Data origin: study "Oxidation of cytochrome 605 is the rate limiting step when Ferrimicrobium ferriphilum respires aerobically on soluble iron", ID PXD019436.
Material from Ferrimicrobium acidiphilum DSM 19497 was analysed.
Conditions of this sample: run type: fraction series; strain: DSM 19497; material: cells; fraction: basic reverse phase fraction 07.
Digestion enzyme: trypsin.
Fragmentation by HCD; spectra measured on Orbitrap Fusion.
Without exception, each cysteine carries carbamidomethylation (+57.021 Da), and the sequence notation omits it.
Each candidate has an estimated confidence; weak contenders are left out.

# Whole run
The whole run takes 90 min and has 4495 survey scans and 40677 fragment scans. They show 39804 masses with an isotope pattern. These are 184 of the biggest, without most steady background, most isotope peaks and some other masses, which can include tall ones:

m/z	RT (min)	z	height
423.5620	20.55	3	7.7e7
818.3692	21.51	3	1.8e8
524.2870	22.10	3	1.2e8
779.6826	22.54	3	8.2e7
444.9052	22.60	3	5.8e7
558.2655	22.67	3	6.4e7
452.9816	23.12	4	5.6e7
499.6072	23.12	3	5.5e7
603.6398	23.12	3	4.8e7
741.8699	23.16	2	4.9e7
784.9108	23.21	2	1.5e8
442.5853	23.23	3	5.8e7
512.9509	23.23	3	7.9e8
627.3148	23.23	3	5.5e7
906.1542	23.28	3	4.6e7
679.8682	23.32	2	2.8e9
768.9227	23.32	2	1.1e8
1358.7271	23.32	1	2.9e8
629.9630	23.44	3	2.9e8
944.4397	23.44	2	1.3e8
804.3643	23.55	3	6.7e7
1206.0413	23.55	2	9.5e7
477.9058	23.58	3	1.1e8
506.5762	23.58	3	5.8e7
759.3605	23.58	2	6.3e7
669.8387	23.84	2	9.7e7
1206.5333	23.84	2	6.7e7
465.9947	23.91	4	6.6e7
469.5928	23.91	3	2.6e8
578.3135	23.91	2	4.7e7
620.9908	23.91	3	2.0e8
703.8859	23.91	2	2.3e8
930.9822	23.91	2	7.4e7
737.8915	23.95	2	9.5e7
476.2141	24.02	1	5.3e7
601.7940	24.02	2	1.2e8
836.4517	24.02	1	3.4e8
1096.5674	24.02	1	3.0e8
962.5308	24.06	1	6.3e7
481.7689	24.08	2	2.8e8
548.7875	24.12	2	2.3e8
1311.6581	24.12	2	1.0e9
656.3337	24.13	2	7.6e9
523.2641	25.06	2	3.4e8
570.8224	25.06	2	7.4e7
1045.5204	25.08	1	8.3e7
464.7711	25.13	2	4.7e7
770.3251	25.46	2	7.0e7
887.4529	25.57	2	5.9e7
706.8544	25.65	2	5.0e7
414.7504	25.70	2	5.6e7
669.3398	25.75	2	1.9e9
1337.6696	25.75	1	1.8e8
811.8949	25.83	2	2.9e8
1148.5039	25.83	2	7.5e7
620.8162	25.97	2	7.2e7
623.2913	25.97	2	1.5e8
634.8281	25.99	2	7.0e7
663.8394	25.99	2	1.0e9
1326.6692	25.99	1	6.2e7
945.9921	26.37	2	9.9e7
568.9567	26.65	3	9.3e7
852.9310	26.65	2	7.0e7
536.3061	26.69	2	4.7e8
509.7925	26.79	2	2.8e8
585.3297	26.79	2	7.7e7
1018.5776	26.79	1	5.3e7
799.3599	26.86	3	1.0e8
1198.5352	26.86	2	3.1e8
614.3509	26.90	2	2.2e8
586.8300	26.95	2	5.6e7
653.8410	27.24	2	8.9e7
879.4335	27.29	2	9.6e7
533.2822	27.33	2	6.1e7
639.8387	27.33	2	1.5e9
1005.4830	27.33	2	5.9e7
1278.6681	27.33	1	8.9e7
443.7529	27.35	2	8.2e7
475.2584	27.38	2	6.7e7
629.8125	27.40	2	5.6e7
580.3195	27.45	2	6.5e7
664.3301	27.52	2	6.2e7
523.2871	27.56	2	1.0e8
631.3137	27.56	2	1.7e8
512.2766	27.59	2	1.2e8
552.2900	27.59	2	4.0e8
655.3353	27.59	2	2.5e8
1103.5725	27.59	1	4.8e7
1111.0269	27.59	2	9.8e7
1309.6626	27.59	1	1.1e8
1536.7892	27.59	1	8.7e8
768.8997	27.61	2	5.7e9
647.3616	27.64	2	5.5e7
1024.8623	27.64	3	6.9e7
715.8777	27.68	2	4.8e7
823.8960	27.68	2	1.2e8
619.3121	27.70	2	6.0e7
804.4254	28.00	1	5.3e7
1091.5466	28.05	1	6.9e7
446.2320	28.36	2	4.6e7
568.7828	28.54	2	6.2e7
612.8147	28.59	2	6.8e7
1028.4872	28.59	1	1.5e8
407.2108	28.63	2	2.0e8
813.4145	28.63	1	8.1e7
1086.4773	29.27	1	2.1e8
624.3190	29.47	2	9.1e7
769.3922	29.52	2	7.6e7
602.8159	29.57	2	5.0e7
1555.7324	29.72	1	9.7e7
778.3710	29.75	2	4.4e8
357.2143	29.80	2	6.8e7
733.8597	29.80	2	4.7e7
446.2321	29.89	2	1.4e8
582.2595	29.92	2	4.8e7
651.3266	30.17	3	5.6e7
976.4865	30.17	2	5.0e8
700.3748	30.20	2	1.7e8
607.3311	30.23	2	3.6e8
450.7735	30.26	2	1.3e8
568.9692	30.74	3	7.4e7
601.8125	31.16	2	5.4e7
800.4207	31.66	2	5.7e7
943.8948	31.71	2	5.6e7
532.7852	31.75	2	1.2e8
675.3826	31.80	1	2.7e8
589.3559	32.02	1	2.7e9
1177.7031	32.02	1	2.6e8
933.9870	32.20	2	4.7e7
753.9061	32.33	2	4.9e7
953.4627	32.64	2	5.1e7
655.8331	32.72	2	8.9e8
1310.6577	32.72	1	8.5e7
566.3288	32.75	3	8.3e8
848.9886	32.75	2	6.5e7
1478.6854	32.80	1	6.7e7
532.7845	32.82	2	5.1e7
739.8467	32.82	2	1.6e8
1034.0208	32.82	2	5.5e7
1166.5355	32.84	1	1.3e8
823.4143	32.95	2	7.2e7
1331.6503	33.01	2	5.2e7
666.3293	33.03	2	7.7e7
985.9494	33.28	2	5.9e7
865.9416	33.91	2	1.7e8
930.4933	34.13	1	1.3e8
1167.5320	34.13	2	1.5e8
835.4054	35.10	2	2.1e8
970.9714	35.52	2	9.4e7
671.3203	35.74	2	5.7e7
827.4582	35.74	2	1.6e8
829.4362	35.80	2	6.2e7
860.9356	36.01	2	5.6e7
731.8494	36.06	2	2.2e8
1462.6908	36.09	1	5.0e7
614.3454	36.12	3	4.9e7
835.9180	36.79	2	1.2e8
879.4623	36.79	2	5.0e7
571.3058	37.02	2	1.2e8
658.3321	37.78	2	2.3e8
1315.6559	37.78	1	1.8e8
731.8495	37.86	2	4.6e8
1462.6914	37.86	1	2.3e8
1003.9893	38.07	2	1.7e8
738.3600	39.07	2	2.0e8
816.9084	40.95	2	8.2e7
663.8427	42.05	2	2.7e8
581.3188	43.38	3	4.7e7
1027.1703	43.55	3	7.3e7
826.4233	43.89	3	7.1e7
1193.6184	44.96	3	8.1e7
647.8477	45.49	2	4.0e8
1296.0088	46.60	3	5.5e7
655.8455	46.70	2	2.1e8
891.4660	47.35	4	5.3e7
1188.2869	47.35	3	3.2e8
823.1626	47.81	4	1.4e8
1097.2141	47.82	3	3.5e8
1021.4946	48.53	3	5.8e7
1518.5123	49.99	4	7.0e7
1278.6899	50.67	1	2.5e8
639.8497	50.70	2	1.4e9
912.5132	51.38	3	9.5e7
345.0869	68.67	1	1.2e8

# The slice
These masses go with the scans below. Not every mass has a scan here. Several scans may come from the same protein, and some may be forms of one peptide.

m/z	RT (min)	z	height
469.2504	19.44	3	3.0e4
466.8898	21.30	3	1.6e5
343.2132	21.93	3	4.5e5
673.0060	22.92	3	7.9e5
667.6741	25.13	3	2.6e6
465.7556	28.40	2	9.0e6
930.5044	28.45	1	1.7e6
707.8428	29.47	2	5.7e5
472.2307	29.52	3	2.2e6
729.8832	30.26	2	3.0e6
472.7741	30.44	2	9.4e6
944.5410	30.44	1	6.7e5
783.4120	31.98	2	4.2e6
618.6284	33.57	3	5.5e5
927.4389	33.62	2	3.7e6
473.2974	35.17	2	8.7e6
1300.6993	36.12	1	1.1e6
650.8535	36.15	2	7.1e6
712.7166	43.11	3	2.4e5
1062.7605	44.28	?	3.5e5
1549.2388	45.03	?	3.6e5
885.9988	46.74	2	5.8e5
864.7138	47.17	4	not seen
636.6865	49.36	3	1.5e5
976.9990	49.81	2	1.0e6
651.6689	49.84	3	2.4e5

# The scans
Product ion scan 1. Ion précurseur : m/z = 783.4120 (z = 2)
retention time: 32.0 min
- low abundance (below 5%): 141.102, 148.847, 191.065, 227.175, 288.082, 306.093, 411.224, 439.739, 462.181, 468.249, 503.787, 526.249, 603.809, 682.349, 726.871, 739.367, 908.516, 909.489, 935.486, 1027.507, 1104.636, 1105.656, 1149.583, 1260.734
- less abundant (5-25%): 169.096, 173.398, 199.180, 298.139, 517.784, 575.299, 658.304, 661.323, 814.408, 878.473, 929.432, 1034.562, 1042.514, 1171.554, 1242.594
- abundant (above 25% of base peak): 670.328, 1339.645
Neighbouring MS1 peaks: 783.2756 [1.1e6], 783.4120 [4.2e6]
Peak assignments:
m/z 191.065: y2
m/z 306.093: y3
m/z 462.181: y5
m/z 658.304: y7
m/z 814.408: y8
m/z 929.432: y9
m/z 1042.514: y10
m/z 1171.554: y11
m/z 1242.594: y12
m/z 1339.645: y13
m/z 670.328: y13^2
m/z 726.871: y14^2
m/z 227.175: b2
m/z 908.516: b8
m/z 1104.636: b10
m/z 1260.734: b12
m/z 288.082: y3-H2O
m/z 661.323: y13-H2O^2
m/z 199.180: a2
m/z 141.102: int(PA-CO)
m/z 169.096: int(PA)
m/z 298.139: int(PAE)
m/z 411.224: int(LPAE)
m/z 526.249: int(PAEID)
m/z 682.349: int(PAEIDR)
Best match: LLPAEIDRPVGVDGD
ID confidence: 99%
Protein: Multidrug resistance protein MdtG (mdtG1, A0A0D8FUT3)

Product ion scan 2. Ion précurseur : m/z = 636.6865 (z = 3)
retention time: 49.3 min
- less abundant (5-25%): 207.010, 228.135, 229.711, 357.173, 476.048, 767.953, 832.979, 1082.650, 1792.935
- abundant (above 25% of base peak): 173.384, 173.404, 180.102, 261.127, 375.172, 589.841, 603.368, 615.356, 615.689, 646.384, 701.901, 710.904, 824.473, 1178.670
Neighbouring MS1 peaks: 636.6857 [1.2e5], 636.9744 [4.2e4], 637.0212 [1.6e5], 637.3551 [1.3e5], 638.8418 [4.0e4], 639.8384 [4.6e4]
Peak assignments:
m/z 603.368: y5
m/z 1178.670: y10
m/z 589.841: y10^2
m/z 646.384: y11^2
m/z 710.904: y12^2
m/z 824.473: y14^2
m/z 261.127: b2
m/z 375.172: b3
m/z 701.901: y12-H2O^2
m/z 615.356: p-CH4SO^3
m/z 228.135: int(NL)
m/z 615.689: p-CH4SO^3 M+1
Best match: LM[+15.9949]NLELPIDHLLAMLR
ID confidence: 90%
Protein: Demethylmenaquinone methyltransferase (ubiE1, A0A0D8FW31)

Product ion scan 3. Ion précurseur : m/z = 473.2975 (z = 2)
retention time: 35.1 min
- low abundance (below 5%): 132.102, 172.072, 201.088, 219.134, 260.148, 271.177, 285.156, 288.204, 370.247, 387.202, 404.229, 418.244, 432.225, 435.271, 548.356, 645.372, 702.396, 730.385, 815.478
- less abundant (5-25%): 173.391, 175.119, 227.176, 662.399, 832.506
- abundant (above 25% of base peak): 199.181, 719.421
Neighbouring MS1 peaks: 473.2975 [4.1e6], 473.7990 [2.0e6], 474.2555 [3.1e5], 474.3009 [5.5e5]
Peak assignments:
m/z 175.119: y1
m/z 288.204: y2
m/z 435.271: y3
m/z 548.356: y4
m/z 662.399: y5
m/z 719.421: y6
m/z 832.506: y7
m/z 227.176: b2
m/z 271.177: y2-NH3
m/z 418.244: y3-NH3
m/z 645.372: y5-NH3
m/z 702.396: y6-NH3
m/z 815.478: y7-NH3
m/z 199.181: a2
m/z 172.072: int(GN)
m/z 285.156: int(IGN)
m/z 432.225: int(GNLF)
Best match: IIGNLFIR
ID confidence: 99%
Protein: GMP synthase [glutamine-hydrolyzing] (guaA, A0A0D8FXT2)

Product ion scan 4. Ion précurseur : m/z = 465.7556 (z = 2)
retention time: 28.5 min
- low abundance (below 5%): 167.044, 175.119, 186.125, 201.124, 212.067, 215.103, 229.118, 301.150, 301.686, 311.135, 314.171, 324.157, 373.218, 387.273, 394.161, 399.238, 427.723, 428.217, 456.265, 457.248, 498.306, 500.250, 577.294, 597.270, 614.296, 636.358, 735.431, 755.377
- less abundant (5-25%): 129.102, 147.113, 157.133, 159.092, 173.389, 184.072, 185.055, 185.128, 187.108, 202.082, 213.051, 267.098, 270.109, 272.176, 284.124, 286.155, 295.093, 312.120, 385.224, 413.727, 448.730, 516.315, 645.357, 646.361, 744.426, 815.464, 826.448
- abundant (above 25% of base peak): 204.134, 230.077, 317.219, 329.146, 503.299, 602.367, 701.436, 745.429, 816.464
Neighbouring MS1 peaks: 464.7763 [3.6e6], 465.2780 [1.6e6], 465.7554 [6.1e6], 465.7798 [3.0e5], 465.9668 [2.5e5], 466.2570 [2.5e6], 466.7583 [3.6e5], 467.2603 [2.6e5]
Peak assignments:
m/z 147.113: y1
m/z 204.134: y2
m/z 317.219: y3
m/z 503.299: y4
m/z 602.367: y5
m/z 301.686: y5^2
m/z 701.436: y6
m/z 816.464: y7
m/z 230.077: b2
m/z 329.146: b3
m/z 428.217: b4
m/z 614.296: b5
m/z 129.102: y1-H2O
m/z 186.125: y2-H2O
m/z 187.108: y2-NH3
m/z 212.067: b2-H2O
m/z 213.051: b2-NH3
m/z 311.135: b3-H2O
m/z 312.120: b3-NH3
m/z 597.270: b5-NH3
m/z 202.082: a2
m/z 301.150: a3
m/z 215.103: int(DV)
m/z 286.155: int(VW)
m/z 314.171: int(DVV)
m/z 385.224: int(VVW)
m/z 399.238: int(VWI)
m/z 456.265: int(VWIG)
m/z 498.306: int(VVWI)
m/z 500.250: int(DVVW)
m/z 159.092: immonium W
Best match: NDVVWIGK
ID confidence: 99%
Protein: CDP-diacylglycerol--glycerol-3-phosphate 3-phosphatidyltransferase (pgsA, A0A0D8FYW2)

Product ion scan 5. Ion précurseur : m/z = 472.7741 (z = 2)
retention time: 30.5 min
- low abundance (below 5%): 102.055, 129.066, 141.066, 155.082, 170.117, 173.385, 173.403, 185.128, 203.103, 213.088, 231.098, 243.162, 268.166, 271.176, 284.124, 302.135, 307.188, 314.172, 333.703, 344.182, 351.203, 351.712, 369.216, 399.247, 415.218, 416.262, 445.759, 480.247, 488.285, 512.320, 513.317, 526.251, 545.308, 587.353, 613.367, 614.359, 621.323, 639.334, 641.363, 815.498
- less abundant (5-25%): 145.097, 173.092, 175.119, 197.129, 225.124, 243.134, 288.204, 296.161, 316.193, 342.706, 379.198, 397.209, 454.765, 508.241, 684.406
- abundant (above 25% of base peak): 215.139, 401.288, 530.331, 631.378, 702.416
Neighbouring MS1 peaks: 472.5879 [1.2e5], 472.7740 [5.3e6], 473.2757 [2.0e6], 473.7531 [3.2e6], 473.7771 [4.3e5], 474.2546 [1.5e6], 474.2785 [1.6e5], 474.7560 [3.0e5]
Peak assignments:
m/z 175.119: y1
m/z 288.204: y2
m/z 401.288: y3
m/z 530.331: y4
m/z 631.378: y5
m/z 316.193: y5^2
m/z 702.416: y6
m/z 351.712: y6^2
m/z 815.498: y7
m/z 243.134: b2
m/z 314.172: b3
m/z 415.218: b4
m/z 271.176: y2-NH3
m/z 512.320: y4-H2O
m/z 613.367: y5-H2O
m/z 307.188: y5-H2O^2
m/z 684.406: y6-H2O
m/z 342.706: y6-H2O^2
m/z 399.247: y7-H2O^2
m/z 225.124: b2-H2O
m/z 296.161: b3-H2O
m/z 397.209: b4-H2O
m/z 526.251: b5-H2O
m/z 639.334: b6-H2O
m/z 102.055: a1
m/z 215.139: a2
m/z 145.097: int(AT-CO)
m/z 155.082: int(AT-H2O)
m/z 173.092: int(AT)
m/z 185.128: int(LA)
m/z 203.103: int(TE-CO)
m/z 213.088: int(TE-H2O)
m/z 231.098: int(TE)
m/z 284.124: int(ATE-H2O)
m/z 302.135: int(ATE)
m/z 344.182: int(TEL)
Best match: ELATELLR
ID confidence: 99%
Protein: Putative peptidoglycan biosynthesis protein MviN (mviN, A0A0D8FU20)

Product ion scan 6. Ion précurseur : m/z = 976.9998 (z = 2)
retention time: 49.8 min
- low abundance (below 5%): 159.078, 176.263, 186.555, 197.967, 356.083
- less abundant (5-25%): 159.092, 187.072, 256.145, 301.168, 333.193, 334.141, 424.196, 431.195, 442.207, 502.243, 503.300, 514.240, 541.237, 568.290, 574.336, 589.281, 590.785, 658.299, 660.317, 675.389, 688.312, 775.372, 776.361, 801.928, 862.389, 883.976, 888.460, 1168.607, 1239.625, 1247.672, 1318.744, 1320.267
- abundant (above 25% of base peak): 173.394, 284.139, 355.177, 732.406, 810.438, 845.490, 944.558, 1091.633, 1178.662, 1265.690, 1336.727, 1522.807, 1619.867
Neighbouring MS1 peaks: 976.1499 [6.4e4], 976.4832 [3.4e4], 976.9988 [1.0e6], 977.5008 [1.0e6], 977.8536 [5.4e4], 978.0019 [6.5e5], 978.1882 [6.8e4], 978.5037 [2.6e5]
Peak assignments:
m/z 333.193: y2
m/z 503.300: y4
m/z 574.336: y5
m/z 675.389: y6
m/z 732.406: y7
m/z 845.490: y8
m/z 944.558: y9
m/z 1091.633: y10
m/z 1178.662: y11
m/z 1265.690: y12
m/z 1336.727: y13
m/z 1522.807: y14
m/z 1619.867: y15
m/z 810.438: y15^2
m/z 883.976: y16^2
m/z 187.072: b2
m/z 334.141: b3
m/z 431.195: b4
m/z 688.312: b6
m/z 1247.672: y12-H2O
m/z 801.928: y15-NH3^2
m/z 159.078: a2
m/z 660.317: a6
m/z 256.145: int(PW-CO)
m/z 284.139: int(PW)
m/z 355.177: int(PWA)
m/z 442.207: int(PWAS)
m/z 159.092: immonium W
Best match: GEFPWASSFVLGTAGLWK
ID confidence: 99%
Protein: Putative NADP-dependent oxidoreductase YfmJ (yfmJ, A0A0D8FYT8)

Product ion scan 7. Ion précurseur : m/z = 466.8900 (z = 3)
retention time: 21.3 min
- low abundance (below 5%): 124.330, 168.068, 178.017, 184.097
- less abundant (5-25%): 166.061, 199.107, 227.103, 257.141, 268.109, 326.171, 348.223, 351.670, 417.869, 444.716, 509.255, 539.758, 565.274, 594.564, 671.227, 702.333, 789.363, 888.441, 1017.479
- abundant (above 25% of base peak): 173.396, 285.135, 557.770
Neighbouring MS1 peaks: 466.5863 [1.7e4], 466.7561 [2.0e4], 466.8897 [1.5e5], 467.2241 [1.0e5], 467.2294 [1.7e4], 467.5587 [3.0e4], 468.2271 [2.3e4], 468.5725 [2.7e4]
Peak assignments:
m/z 565.274: y5
m/z 702.333: y6
m/z 351.670: y6^2
m/z 789.363: y7
m/z 888.441: y8
m/z 444.716: y8^2
m/z 1017.479: y9
m/z 557.770: y10^2
m/z 417.869: y11^3
m/z 285.135: b2
m/z 257.141: a2
m/z 199.107: int(PE-CO)
m/z 227.103: int(PE)
m/z 326.171: int(PEV)
Best match: FHPEVSHGEFGR
ID confidence: 99%
Protein: GMP synthase [glutamine-hydrolyzing] (guaA, A0A0D8FXT2)

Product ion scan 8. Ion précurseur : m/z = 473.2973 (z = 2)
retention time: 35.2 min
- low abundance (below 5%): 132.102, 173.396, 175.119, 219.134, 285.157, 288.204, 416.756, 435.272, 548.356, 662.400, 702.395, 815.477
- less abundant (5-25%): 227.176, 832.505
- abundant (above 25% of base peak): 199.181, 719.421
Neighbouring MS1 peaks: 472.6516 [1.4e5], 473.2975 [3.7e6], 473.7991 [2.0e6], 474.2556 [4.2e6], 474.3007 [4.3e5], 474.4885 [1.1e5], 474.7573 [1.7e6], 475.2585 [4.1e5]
The same precursor as scan 3 and at about the same time. Shared peaks include that scan's b2, y1, y2, y3, y4, y5, y6 and y7.
Peak assignments:
m/z 175.119: y1
m/z 288.204: y2
m/z 435.272: y3
m/z 548.356: y4
m/z 662.400: y5
m/z 719.421: y6
m/z 832.505: y7
m/z 416.756: y7^2
m/z 227.176: b2
m/z 702.395: y6-NH3
m/z 815.477: y7-NH3
m/z 199.181: a2
m/z 285.157: int(IGN)
Best match: IIGNLFIR
ID confidence: 99%
Protein: GMP synthase [glutamine-hydrolyzing] (guaA, A0A0D8FXT2)

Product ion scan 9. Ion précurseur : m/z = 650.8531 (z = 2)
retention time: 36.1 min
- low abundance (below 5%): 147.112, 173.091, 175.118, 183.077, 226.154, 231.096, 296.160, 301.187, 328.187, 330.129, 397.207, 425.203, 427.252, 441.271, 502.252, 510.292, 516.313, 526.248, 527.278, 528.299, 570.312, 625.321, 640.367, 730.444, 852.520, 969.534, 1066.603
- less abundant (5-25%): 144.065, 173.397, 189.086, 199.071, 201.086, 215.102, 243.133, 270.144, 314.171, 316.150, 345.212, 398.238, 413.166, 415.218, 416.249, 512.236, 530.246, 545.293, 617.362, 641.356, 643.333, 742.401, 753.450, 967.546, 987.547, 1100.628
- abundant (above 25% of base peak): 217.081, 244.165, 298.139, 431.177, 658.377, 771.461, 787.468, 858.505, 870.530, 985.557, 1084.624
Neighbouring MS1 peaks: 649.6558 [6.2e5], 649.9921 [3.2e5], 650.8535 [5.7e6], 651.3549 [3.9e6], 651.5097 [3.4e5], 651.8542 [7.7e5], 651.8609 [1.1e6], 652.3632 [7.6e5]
Peak assignments:
m/z 147.112: y1
m/z 244.165: y2
m/z 345.212: y3
m/z 416.249: y4
m/z 545.293: y5
m/z 658.377: y6
m/z 771.461: y7
m/z 870.530: y8
m/z 985.557: y9
m/z 1084.624: y10
m/z 217.081: b2
m/z 316.150: b3
m/z 431.177: b4
m/z 530.246: b5
m/z 643.333: b6
m/z 226.154: y2-H2O
m/z 328.187: y3-NH3
m/z 398.238: y4-H2O
m/z 527.278: y5-H2O
m/z 640.367: y6-H2O
m/z 641.356: y6-NH3
m/z 753.450: y7-H2O
m/z 852.520: y8-H2O
m/z 427.252: y8-NH3^2
m/z 967.546: y9-H2O
m/z 199.071: b2-H2O
m/z 298.139: b3-H2O
m/z 413.166: b4-H2O
m/z 512.236: b5-H2O
m/z 625.321: b6-H2O
m/z 189.086: a2
m/z 502.252: a5
m/z 173.091: int(AT)
m/z 215.102: int(VD)
m/z 243.133: int(LE)
m/z 270.144: int(ATP)
m/z 415.218: int(TVDV)
m/z 441.271: int(DVLL)
Best match: DTVDVLLEATPK
ID confidence: 99%
Protein: Cobalt-zinc-cadmium resistance protein CzcD (czcD, A0A0D8FXK2)
Further peaks fit a co-eluting peptide: EALEAGITLLDR [z=2] - y1 175.118, b2 201.086, b3 314.171, y4 516.313, y5 617.362, y6 730.444, y7 787.468, y8 858.505, y9 987.547, y10 1100.628

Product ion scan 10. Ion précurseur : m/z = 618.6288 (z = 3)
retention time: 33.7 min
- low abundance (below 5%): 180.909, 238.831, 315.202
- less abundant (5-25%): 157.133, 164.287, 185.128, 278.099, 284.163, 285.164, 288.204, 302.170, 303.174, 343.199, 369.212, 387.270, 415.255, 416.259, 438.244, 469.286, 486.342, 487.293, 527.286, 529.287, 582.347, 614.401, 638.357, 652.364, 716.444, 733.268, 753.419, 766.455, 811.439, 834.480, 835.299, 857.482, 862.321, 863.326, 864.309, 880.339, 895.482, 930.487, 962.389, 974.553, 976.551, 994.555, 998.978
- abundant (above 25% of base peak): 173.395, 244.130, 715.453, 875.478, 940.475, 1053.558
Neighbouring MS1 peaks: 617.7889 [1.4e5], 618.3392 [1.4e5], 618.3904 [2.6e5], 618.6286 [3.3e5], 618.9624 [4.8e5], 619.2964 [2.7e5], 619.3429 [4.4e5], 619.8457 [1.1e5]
Peak assignments:
m/z 288.204: y2
m/z 387.270: y3
m/z 486.342: y4
m/z 614.401: y5
m/z 715.453: y6
m/z 875.478: y7
m/z 438.244: y7^2
m/z 974.553: y8
m/z 733.268: b7
m/z 880.339: b8
m/z 857.482: y7-H2O
m/z 862.321: b8-H2O
m/z 962.389: b9-NH3
m/z 863.326: b8-H2O M+1
Best match: TNEDADSFVCTQVVLR
ID confidence: 99%
Protein: Probable cytosol aminopeptidase (pepA, A0A0D8FY16)

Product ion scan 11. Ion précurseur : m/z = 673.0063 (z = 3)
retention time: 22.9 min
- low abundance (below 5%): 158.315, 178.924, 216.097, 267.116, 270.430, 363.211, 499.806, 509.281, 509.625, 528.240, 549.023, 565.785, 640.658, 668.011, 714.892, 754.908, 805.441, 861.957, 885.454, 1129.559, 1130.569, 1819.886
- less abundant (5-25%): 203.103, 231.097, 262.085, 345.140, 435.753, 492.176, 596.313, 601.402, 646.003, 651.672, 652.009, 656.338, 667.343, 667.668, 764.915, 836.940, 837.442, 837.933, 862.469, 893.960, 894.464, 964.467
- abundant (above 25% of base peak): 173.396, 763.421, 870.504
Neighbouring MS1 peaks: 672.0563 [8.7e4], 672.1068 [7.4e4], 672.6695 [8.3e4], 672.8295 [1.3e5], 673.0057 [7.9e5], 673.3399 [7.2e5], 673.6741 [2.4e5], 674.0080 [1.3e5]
Peak assignments:
m/z 601.402: y5
m/z 870.504: y8
m/z 435.753: y8^2
m/z 499.806: y9^2
m/z 714.892: y14^2
m/z 763.421: y15^2
m/z 836.940: y16^2
m/z 893.960: y17^2
m/z 596.313: y17^3
m/z 231.097: b2
m/z 345.140: b3
m/z 492.176: b4
m/z 754.908: y15-NH3^2
m/z 861.957: y17-CH4SO^2
m/z 885.454: y17-NH3^2
m/z 203.103: a2
m/z 651.672: p-CH4SO^3
m/z 216.097: int(GSA)
m/z 262.085: int(NM[+15.9949])
m/z 528.240: int(PSGSAQ)
m/z 652.009: p-CH4SO^3 M+1
m/z 894.464: y17^2 M+1
Best match: TENM[+15.9949]PSGSAQKPGDVLITR
ID confidence: 90%
Protein: Probable cytosol aminopeptidase (pepA, A0A0D8FY16)

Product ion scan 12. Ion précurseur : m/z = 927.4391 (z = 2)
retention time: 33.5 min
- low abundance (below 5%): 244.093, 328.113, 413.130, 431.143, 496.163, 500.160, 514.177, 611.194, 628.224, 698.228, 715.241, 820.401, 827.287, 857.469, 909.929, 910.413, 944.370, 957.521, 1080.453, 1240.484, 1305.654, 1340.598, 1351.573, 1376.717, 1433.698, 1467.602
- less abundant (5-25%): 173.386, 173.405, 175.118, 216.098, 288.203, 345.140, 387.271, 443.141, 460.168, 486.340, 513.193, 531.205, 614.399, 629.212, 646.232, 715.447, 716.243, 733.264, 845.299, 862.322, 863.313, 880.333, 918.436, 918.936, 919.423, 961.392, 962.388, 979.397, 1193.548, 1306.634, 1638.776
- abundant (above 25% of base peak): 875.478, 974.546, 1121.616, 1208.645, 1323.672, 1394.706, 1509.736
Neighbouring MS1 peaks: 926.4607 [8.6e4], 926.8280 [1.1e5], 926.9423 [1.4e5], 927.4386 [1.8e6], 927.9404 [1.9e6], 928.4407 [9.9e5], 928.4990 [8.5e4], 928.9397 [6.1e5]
Same neutral mass as scan 10, at another charge and at about the same time. Recurring here: that scan's b8, y2, y3, y4, y5, y6, y7 and y8.
Peak assignments:
m/z 175.118: y1
m/z 288.203: y2
m/z 387.271: y3
m/z 486.340: y4
m/z 614.399: y5
m/z 715.447: y6
m/z 875.478: y7
m/z 974.546: y8
m/z 1121.616: y9
m/z 1208.645: y10
m/z 1323.672: y11
m/z 1394.706: y12
m/z 1509.736: y13
m/z 1638.776: y14
m/z 216.098: b2
m/z 345.140: b3
m/z 460.168: b4
m/z 531.205: b5
m/z 646.232: b6
m/z 733.264: b7
m/z 880.333: b8
m/z 979.397: b9
m/z 1240.484: b11
m/z 1467.602: b13
m/z 857.469: y7-H2O
m/z 957.521: y8-NH3
m/z 1305.654: y11-H2O
m/z 328.113: b3-NH3
m/z 443.141: b4-NH3
m/z 513.193: b5-H2O
m/z 514.177: b5-NH3
m/z 628.224: b6-H2O
m/z 716.243: b7-NH3
m/z 862.322: b8-H2O
m/z 863.313: b8-NH3
m/z 961.392: b9-H2O
m/z 918.436: p-H2O^2
m/z 244.093: int(NE)
m/z 431.143: int(EDAD)
m/z 918.936: p-H2O^2 M+1
m/z 962.388: b9-H2O M+1
Best match: TNEDADSFVCTQVVLR
ID confidence: 99%
Protein: Probable cytosol aminopeptidase (pepA, A0A0D8FY16)

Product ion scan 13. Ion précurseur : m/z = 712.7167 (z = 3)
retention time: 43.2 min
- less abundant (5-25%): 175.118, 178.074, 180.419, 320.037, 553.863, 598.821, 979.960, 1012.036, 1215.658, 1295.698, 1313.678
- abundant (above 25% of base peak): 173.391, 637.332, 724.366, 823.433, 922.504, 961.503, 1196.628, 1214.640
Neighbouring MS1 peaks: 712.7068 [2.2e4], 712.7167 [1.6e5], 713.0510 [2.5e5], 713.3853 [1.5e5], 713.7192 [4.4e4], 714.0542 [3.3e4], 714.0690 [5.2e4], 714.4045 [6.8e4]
Peak assignments:
m/z 175.118: y1
m/z 637.332: y5
m/z 724.366: y6
m/z 823.433: y7
m/z 922.504: y8
m/z 961.503: y17^2
m/z 1012.036: y18^2
m/z 1214.640: b11
m/z 1196.628: b11-H2O
m/z 598.821: b11-H2O^2
m/z 1295.698: b12-H2O
Best match: LTYALISHDLSVVSYLADR
ID confidence: 90%
Protein: Glutathione import ATP-binding protein GsiA (gsiA1, A0A0D8FYT6)

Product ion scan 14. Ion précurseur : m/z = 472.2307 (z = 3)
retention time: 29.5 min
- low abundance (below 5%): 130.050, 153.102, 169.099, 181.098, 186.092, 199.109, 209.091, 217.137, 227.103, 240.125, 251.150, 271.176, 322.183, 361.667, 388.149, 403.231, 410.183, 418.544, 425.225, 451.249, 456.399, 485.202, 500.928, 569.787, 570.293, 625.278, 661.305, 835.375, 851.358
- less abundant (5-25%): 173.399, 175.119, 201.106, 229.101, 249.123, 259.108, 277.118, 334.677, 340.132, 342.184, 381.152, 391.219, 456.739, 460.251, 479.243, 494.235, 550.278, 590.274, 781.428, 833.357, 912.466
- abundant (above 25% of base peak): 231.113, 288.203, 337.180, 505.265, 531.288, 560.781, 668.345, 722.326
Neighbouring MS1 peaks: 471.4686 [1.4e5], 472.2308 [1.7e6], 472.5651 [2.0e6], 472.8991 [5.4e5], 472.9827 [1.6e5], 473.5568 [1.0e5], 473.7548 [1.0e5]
Peak assignments:
m/z 175.119: y1
m/z 288.203: y2
m/z 403.231: y3
m/z 460.251: y4
m/z 531.288: y5
m/z 668.345: y6
m/z 334.677: y6^2
m/z 781.428: y7
m/z 391.219: y7^2
m/z 912.466: y8
m/z 456.739: y8^2
m/z 505.265: y9^2
m/z 337.180: y9^3
m/z 569.787: y10^2
m/z 277.118: b2
m/z 271.176: y2-NH3
m/z 560.781: y10-H2O^2
m/z 259.108: b2-H2O
m/z 388.149: b3-H2O
m/z 485.202: b4-H2O
m/z 249.123: a2
m/z 199.109: int(EP-CO)
m/z 201.106: int(PM-CO)
m/z 209.091: int(EP-H2O)
m/z 227.103: int(EP)
m/z 229.101: int(PM)
m/z 251.150: int(LH)
m/z 342.184: int(PML)
m/z 381.152: int(HAGD)
m/z 479.243: int(PMLH)
m/z 550.278: int(PMLHA)
m/z 570.293: y10^2 M+1
Best match: EFEPMLHAGDIR
ID confidence: 99%
Protein: General stress protein 69 (yhdN1, A0A0D8FYZ2)

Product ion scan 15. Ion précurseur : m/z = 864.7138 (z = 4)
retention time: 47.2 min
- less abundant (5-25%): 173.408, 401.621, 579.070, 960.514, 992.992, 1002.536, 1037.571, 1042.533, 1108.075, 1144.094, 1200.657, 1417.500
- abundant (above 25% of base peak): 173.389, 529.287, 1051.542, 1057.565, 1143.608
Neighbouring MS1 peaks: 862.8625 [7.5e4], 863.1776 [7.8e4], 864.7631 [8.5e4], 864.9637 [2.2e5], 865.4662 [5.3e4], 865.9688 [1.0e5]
Peak assignments:
m/z 960.514: y9
m/z 1057.565: y10
m/z 529.287: y10^2
m/z 1051.542: b20^2
m/z 1108.075: b21^2
m/z 1143.608: b22^2
m/z 992.992: b19-H2O^2
m/z 1042.533: b20-H2O^2
Best match: SHDATVSQVALAWVLAHESVIAIPGASSIEQLR
ID confidence: 60%
Protein: General stress protein 69 (yhdN1, A0A0D8FYZ2), if the peptide is right

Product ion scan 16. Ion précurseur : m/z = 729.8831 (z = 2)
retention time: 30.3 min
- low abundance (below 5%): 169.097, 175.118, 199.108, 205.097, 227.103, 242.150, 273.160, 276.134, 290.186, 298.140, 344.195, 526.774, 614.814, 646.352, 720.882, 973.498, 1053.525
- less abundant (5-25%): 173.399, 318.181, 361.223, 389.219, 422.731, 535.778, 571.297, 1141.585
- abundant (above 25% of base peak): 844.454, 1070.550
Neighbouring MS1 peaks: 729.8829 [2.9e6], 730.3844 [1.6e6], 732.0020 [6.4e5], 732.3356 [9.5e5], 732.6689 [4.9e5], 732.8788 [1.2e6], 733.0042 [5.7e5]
Peak assignments:
m/z 175.118: y1
m/z 646.352: y5
m/z 844.454: y7
m/z 422.731: y7^2
m/z 973.498: y8
m/z 1070.550: y9
m/z 535.778: y9^2
m/z 1141.585: y10
m/z 571.297: y10^2
m/z 205.097: b2
m/z 318.181: b3
m/z 389.219: b4
m/z 1053.525: y9-NH3
m/z 526.774: y9-H2O^2
m/z 290.186: a3
m/z 361.223: a4
m/z 720.882: p-H2O^2
m/z 169.097: int(AP)
m/z 199.108: int(PT)
m/z 227.103: int(PE)
m/z 242.150: int(QL)
m/z 298.140: int(APE)
Best match: FGIAPEPTTEQLR
ID confidence: 99%
Protein: Probable cytosol aminopeptidase (pepA, A0A0D8FY16)

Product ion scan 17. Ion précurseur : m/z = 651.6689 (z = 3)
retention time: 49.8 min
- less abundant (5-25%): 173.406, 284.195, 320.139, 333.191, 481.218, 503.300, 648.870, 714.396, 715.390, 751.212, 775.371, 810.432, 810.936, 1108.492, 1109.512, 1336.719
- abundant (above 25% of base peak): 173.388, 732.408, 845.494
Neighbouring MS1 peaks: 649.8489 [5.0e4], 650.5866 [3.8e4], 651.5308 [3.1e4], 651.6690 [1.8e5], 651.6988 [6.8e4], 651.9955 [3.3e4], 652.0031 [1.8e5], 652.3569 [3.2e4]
The same neutral mass as scan 6, in a different charge state and at about the same time. The peaks in common include that scan's y2, y4, y7, y8, y13 and y15^2.
Peak assignments:
m/z 333.191: y2
m/z 503.300: y4
m/z 732.408: y7
m/z 845.494: y8
m/z 1336.719: y13
m/z 810.432: y15^2
m/z 1108.492: b10
m/z 714.396: y7-H2O
m/z 715.390: y7-NH3
m/z 810.936: y15^2 M+1
Best match: GEFPWASSFVLGTAGLWK
ID confidence: 90%
Protein: Putative NADP-dependent oxidoreductase YfmJ (yfmJ, A0A0D8FYT8)

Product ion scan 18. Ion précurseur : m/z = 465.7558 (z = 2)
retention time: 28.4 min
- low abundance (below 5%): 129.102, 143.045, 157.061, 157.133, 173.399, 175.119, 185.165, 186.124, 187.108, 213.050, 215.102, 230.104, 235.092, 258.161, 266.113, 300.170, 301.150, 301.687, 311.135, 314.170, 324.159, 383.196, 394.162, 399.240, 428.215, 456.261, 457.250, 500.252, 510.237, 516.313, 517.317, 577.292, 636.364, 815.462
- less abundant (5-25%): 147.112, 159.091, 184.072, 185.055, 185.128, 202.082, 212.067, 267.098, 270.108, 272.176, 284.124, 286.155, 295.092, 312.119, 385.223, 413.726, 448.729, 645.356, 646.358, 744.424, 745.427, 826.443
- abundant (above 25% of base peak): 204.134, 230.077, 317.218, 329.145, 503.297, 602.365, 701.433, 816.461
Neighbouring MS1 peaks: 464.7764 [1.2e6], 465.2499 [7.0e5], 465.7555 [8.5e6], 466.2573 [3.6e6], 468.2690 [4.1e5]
Same precursor as scan 4 and at about the same time. Shared peaks include that scan's y1, y2, y3, y4, y5, y5^2, y6 and y7.
Peak assignments:
m/z 147.112: y1
m/z 204.134: y2
m/z 317.218: y3
m/z 503.297: y4
m/z 602.365: y5
m/z 301.687: y5^2
m/z 701.433: y6
m/z 816.461: y7
m/z 230.077: b2
m/z 329.145: b3
m/z 428.215: b4
m/z 129.102: y1-H2O
m/z 186.124: y2-H2O
m/z 187.108: y2-NH3
m/z 212.067: b2-H2O
m/z 213.050: b2-NH3
m/z 311.135: b3-H2O
m/z 312.119: b3-NH3
m/z 202.082: a2
m/z 301.150: a3
m/z 215.102: int(DV)
m/z 258.161: int(VW-CO)
m/z 272.176: int(WI-CO)
m/z 286.155: int(VW)
m/z 300.170: int(WI)
m/z 314.170: int(DVV)
m/z 385.223: int(VVW)
m/z 399.240: int(VWI)
m/z 456.261: int(VWIG)
m/z 500.252: int(DVVW)
m/z 159.091: immonium W
Best match: NDVVWIGK
ID confidence: 99%
Protein: CDP-diacylglycerol--glycerol-3-phosphate 3-phosphatidyltransferase (pgsA, A0A0D8FYW2)

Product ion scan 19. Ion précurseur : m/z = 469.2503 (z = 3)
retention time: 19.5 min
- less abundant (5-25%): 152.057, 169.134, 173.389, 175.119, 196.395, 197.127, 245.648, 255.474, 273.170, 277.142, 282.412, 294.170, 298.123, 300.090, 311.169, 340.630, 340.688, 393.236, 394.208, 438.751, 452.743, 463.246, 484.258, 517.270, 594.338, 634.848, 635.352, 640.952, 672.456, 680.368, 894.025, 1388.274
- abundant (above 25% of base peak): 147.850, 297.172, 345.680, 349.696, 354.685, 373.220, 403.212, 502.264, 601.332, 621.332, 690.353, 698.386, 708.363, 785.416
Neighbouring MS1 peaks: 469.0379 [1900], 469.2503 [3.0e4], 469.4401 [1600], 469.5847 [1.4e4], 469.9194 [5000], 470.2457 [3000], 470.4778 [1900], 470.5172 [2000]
Peak assignments:
m/z 175.119: y1
m/z 373.220: y3
m/z 502.264: y4
m/z 601.332: y5
m/z 698.386: y6
m/z 349.696: y6^2
m/z 785.416: y7
m/z 634.848: y11^2
m/z 294.170: b2
m/z 393.236: b3
m/z 245.648: b4^2
m/z 621.332: b5
m/z 311.169: b5^2
m/z 708.363: b6
m/z 354.685: b6^2
m/z 403.212: b7^2
m/z 452.743: b8^2
m/z 517.270: b9^2
m/z 680.368: y6-H2O
m/z 340.688: y6-H2O^2
m/z 277.142: b2-NH3
m/z 690.353: b6-H2O
m/z 345.680: b6-H2O^2
m/z 394.208: b7-H2O^2
m/z 463.246: p-H2O^3
m/z 169.134: int(VP-CO)
m/z 197.127: int(VP)
m/z 635.352: y11^2 M+1
Best match: HRVPMSPVEPTR
ID confidence: 99%
Protein: eCIS core domain-containing protein (FEAC_09170, A0A0D8FVB7)

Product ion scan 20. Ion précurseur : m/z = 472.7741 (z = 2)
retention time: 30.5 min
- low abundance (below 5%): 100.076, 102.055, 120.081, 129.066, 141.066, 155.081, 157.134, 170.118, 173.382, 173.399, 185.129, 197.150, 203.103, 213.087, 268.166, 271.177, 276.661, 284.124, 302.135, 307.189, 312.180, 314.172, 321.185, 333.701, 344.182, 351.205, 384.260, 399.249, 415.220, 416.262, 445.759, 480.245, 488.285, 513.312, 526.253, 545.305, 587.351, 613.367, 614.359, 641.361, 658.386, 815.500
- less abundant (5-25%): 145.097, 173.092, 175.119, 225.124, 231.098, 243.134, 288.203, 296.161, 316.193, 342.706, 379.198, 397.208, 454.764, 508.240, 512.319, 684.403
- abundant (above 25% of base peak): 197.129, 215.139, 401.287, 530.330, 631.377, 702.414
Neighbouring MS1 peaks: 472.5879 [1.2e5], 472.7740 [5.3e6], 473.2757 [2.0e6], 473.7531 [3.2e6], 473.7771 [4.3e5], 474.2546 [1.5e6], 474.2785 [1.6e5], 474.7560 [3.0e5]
Same precursor as scan 5 and at about the same time. Shared peaks include that scan's y1, y2, y3, y4, y5, y5^2, y6 and y7.
Peak assignments:
m/z 175.119: y1
m/z 288.203: y2
m/z 401.287: y3
m/z 530.330: y4
m/z 631.377: y5
m/z 316.193: y5^2
m/z 702.414: y6
m/z 815.500: y7
m/z 243.134: b2
m/z 314.172: b3
m/z 415.220: b4
m/z 271.177: y2-NH3
m/z 384.260: y3-NH3
m/z 512.319: y4-H2O
m/z 613.367: y5-H2O
m/z 307.189: y5-H2O^2
m/z 684.403: y6-H2O
m/z 342.706: y6-H2O^2
m/z 399.249: y7-H2O^2
m/z 225.124: b2-H2O
m/z 296.161: b3-H2O
m/z 397.208: b4-H2O
m/z 526.253: b5-H2O
m/z 102.055: a1
m/z 215.139: a2
m/z 145.097: int(AT-CO)
m/z 155.081: int(AT-H2O)
m/z 157.134: int(LA-CO)
m/z 173.092: int(AT)
m/z 185.129: int(LA)
m/z 203.103: int(TE-CO)
m/z 213.087: int(TE-H2O)
m/z 231.098: int(TE)
m/z 284.124: int(ATE-H2O)
m/z 302.135: int(ATE)
m/z 344.182: int(TEL)
Best match: ELATELLR
ID confidence: 99%
Protein: Putative peptidoglycan biosynthesis protein MviN (mviN, A0A0D8FU20)

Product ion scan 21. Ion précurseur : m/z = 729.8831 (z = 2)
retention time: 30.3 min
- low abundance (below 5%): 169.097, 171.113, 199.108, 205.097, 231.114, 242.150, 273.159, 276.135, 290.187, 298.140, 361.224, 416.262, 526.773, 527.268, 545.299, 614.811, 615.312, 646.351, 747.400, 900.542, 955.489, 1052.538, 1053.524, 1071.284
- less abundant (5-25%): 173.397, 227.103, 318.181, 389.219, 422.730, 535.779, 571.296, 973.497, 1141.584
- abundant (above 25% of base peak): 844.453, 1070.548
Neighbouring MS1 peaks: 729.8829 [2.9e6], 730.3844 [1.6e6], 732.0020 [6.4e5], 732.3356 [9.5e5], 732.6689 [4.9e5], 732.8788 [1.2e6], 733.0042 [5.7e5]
Same precursor as scan 16 and at about the same time. The peaks in common include that scan's y5, y7, y7^2, y8, y9, y9^2, y10 and y10^2.
Peak assignments:
m/z 416.262: y3
m/z 545.299: y4
m/z 646.351: y5
m/z 747.400: y6
m/z 844.453: y7
m/z 422.730: y7^2
m/z 973.497: y8
m/z 1070.548: y9
m/z 535.779: y9^2
m/z 1141.584: y10
m/z 571.296: y10^2
m/z 205.097: b2
m/z 318.181: b3
m/z 389.219: b4
m/z 615.312: b6
m/z 955.489: y8-H2O
m/z 1052.538: y9-H2O
m/z 1053.524: y9-NH3
m/z 526.773: y9-H2O^2
m/z 527.268: y9-NH3^2
m/z 290.187: a3
m/z 361.224: a4
m/z 169.097: int(AP)
m/z 171.113: int(GI)
m/z 199.108: int(PT)
m/z 227.103: int(PE)
m/z 242.150: int(QL)
m/z 298.140: int(APE)
Best match: FGIAPEPTTEQLR
ID confidence: 99%
Protein: Probable cytosol aminopeptidase (pepA, A0A0D8FY16)

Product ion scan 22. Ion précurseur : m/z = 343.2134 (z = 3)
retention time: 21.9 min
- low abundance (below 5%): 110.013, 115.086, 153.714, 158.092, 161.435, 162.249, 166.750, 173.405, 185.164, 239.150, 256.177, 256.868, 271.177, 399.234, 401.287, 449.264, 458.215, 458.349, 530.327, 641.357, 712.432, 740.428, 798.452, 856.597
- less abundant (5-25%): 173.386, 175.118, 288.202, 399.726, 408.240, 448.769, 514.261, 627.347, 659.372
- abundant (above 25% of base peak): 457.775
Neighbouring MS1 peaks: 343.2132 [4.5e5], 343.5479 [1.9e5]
Peak assignments:
m/z 175.118: y1
m/z 288.202: y2
m/z 401.287: y3
m/z 530.327: y4
m/z 659.372: y5
m/z 408.240: y6^2
m/z 457.775: y7^2
m/z 627.347: b5
m/z 740.428: b6
m/z 158.092: y1-NH3
m/z 271.177: y2-NH3
m/z 641.357: y5-H2O
m/z 798.452: y6-NH3
m/z 399.234: y6-H2O^2
m/z 399.726: y6-NH3^2
m/z 448.769: y7-H2O^2
m/z 449.264: y7-NH3^2
m/z 185.164: a2
m/z 712.432: a6
m/z 256.177: int(VR)
m/z 514.261: int(VREE)
Best match: IVREEILR
ID confidence: 99%
Protein: GMP synthase [glutamine-hydrolyzing] (guaA, A0A0D8FXT2)

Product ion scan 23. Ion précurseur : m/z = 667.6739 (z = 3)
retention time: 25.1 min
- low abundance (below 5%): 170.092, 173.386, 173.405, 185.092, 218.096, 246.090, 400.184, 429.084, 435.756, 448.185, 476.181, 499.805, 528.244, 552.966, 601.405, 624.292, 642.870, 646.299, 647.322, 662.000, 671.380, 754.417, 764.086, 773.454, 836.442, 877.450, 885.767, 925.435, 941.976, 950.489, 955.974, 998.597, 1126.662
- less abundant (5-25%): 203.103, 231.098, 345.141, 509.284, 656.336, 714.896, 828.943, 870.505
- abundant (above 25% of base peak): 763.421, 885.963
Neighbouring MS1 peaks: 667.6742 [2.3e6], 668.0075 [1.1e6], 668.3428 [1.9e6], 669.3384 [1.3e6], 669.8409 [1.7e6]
Compared with scan 11, this peptide measures about 16.00 Da lighter. Recurring here: scan 11's b2, b3, y5, y8, y8^2, y9^2, y14^2 and y15^2. Shifted by that mass, divided by the ion's charge: scan 11's b4 to 476.181, y16^2 to 828.943, y17^2 to 885.963.
Peak assignments:
m/z 601.405: y5
m/z 773.454: y7
m/z 870.505: y8
m/z 435.756: y8^2
m/z 998.597: y9
m/z 499.805: y9^2
m/z 1126.662: y10
m/z 642.870: y12^2
m/z 671.380: y13^2
m/z 714.896: y14^2
m/z 763.421: y15^2
m/z 828.943: y16^2
m/z 552.966: y16^3
m/z 885.963: y17^2
m/z 950.489: y18^2
m/z 231.098: b2
m/z 345.141: b3
m/z 476.181: b4
m/z 754.417: y15-H2O^2
m/z 877.450: y17-NH3^2
m/z 941.976: y18-NH3^2
m/z 203.103: a2
m/z 448.185: a4
m/z 662.000: p-NH3^3
m/z 185.092: int(PS)
m/z 218.096: int(NM-CO)
m/z 246.090: int(NM)
m/z 400.184: int(PSGSA)
m/z 528.244: int(PSGSAQ)
Best match: TENMPSGSAQKPGDVLITR
ID confidence: 99%
Protein: Probable cytosol aminopeptidase (pepA, A0A0D8FY16)

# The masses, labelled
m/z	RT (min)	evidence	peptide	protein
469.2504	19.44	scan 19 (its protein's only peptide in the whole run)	HRVPMSPVEPTR	eCIS core domain-containing protein (A0A0D8FVB7) (rests on one peptide)
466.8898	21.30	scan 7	FHPEVSHGEFGR	guaA
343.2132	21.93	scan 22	IVREEILR	guaA
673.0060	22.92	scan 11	TENM[+15.9949]PSGSAQKPGDVLITR	pepA
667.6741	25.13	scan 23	TENMPSGSAQKPGDVLITR	pepA
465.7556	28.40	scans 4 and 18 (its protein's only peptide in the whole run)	NDVVWIGK	pgsA (rests on one peptide)
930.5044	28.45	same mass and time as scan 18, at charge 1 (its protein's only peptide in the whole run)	NDVVWIGK	pgsA (rests on one peptide)
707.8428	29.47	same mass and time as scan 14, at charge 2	EFEPMLHAGDIR	yhdN1
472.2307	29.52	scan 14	EFEPMLHAGDIR	yhdN1
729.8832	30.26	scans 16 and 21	FGIAPEPTTEQLR	pepA
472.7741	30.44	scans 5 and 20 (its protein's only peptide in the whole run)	ELATELLR	mviN (rests on one peptide)
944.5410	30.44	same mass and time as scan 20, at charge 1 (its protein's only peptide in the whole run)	ELATELLR	mviN (rests on one peptide)
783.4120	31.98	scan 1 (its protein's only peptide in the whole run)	LLPAEIDRPVGVDGD	mdtG1 (rests on one peptide)
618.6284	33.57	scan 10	TNEDADSFVCTQVVLR	pepA
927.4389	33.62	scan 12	TNEDADSFVCTQVVLR	pepA
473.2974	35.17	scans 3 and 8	IIGNLFIR	guaA
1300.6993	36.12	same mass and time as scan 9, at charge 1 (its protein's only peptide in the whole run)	DTVDVLLEATPK	czcD (rests on one peptide)
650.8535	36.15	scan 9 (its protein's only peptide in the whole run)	DTVDVLLEATPK	czcD (rests on one peptide)
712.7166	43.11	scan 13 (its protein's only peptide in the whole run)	LTYALISHDLSVVSYLADR	gsiA1 (rests on one peptide)
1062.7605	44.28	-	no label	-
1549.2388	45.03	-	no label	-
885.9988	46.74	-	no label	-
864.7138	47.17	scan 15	SHDATVSQVALAWVLAHESVIAIPGASSIEQLR (uncertain)	yhdN1, if the peptide is right
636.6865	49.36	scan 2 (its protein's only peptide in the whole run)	LM[+15.9949]NLELPIDHLLAMLR	ubiE1 (rests on one peptide)
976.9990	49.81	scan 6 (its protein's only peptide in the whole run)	GEFPWASSFVLGTAGLWK	yfmJ (rests on one peptide)
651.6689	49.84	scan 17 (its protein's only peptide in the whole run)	GEFPWASSFVLGTAGLWK	yfmJ (rests on one peptide)

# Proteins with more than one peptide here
- Scans 3, 7, 8 and 22: 3 peptides of GMP synthase [glutamine-hydrolyzing] (guaA, A0A0D8FXT2). These scans cover residues 172-183, 302-309 and 419-426 of its 515 residues.
- Scans 10, 11, 12, 16, 21 and 23: 3 peptides of Probable cytosol aminopeptidase (pepA, A0A0D8FY16). These scans cover residues 44-56, 105-120 and 275-293 of its 454 residues.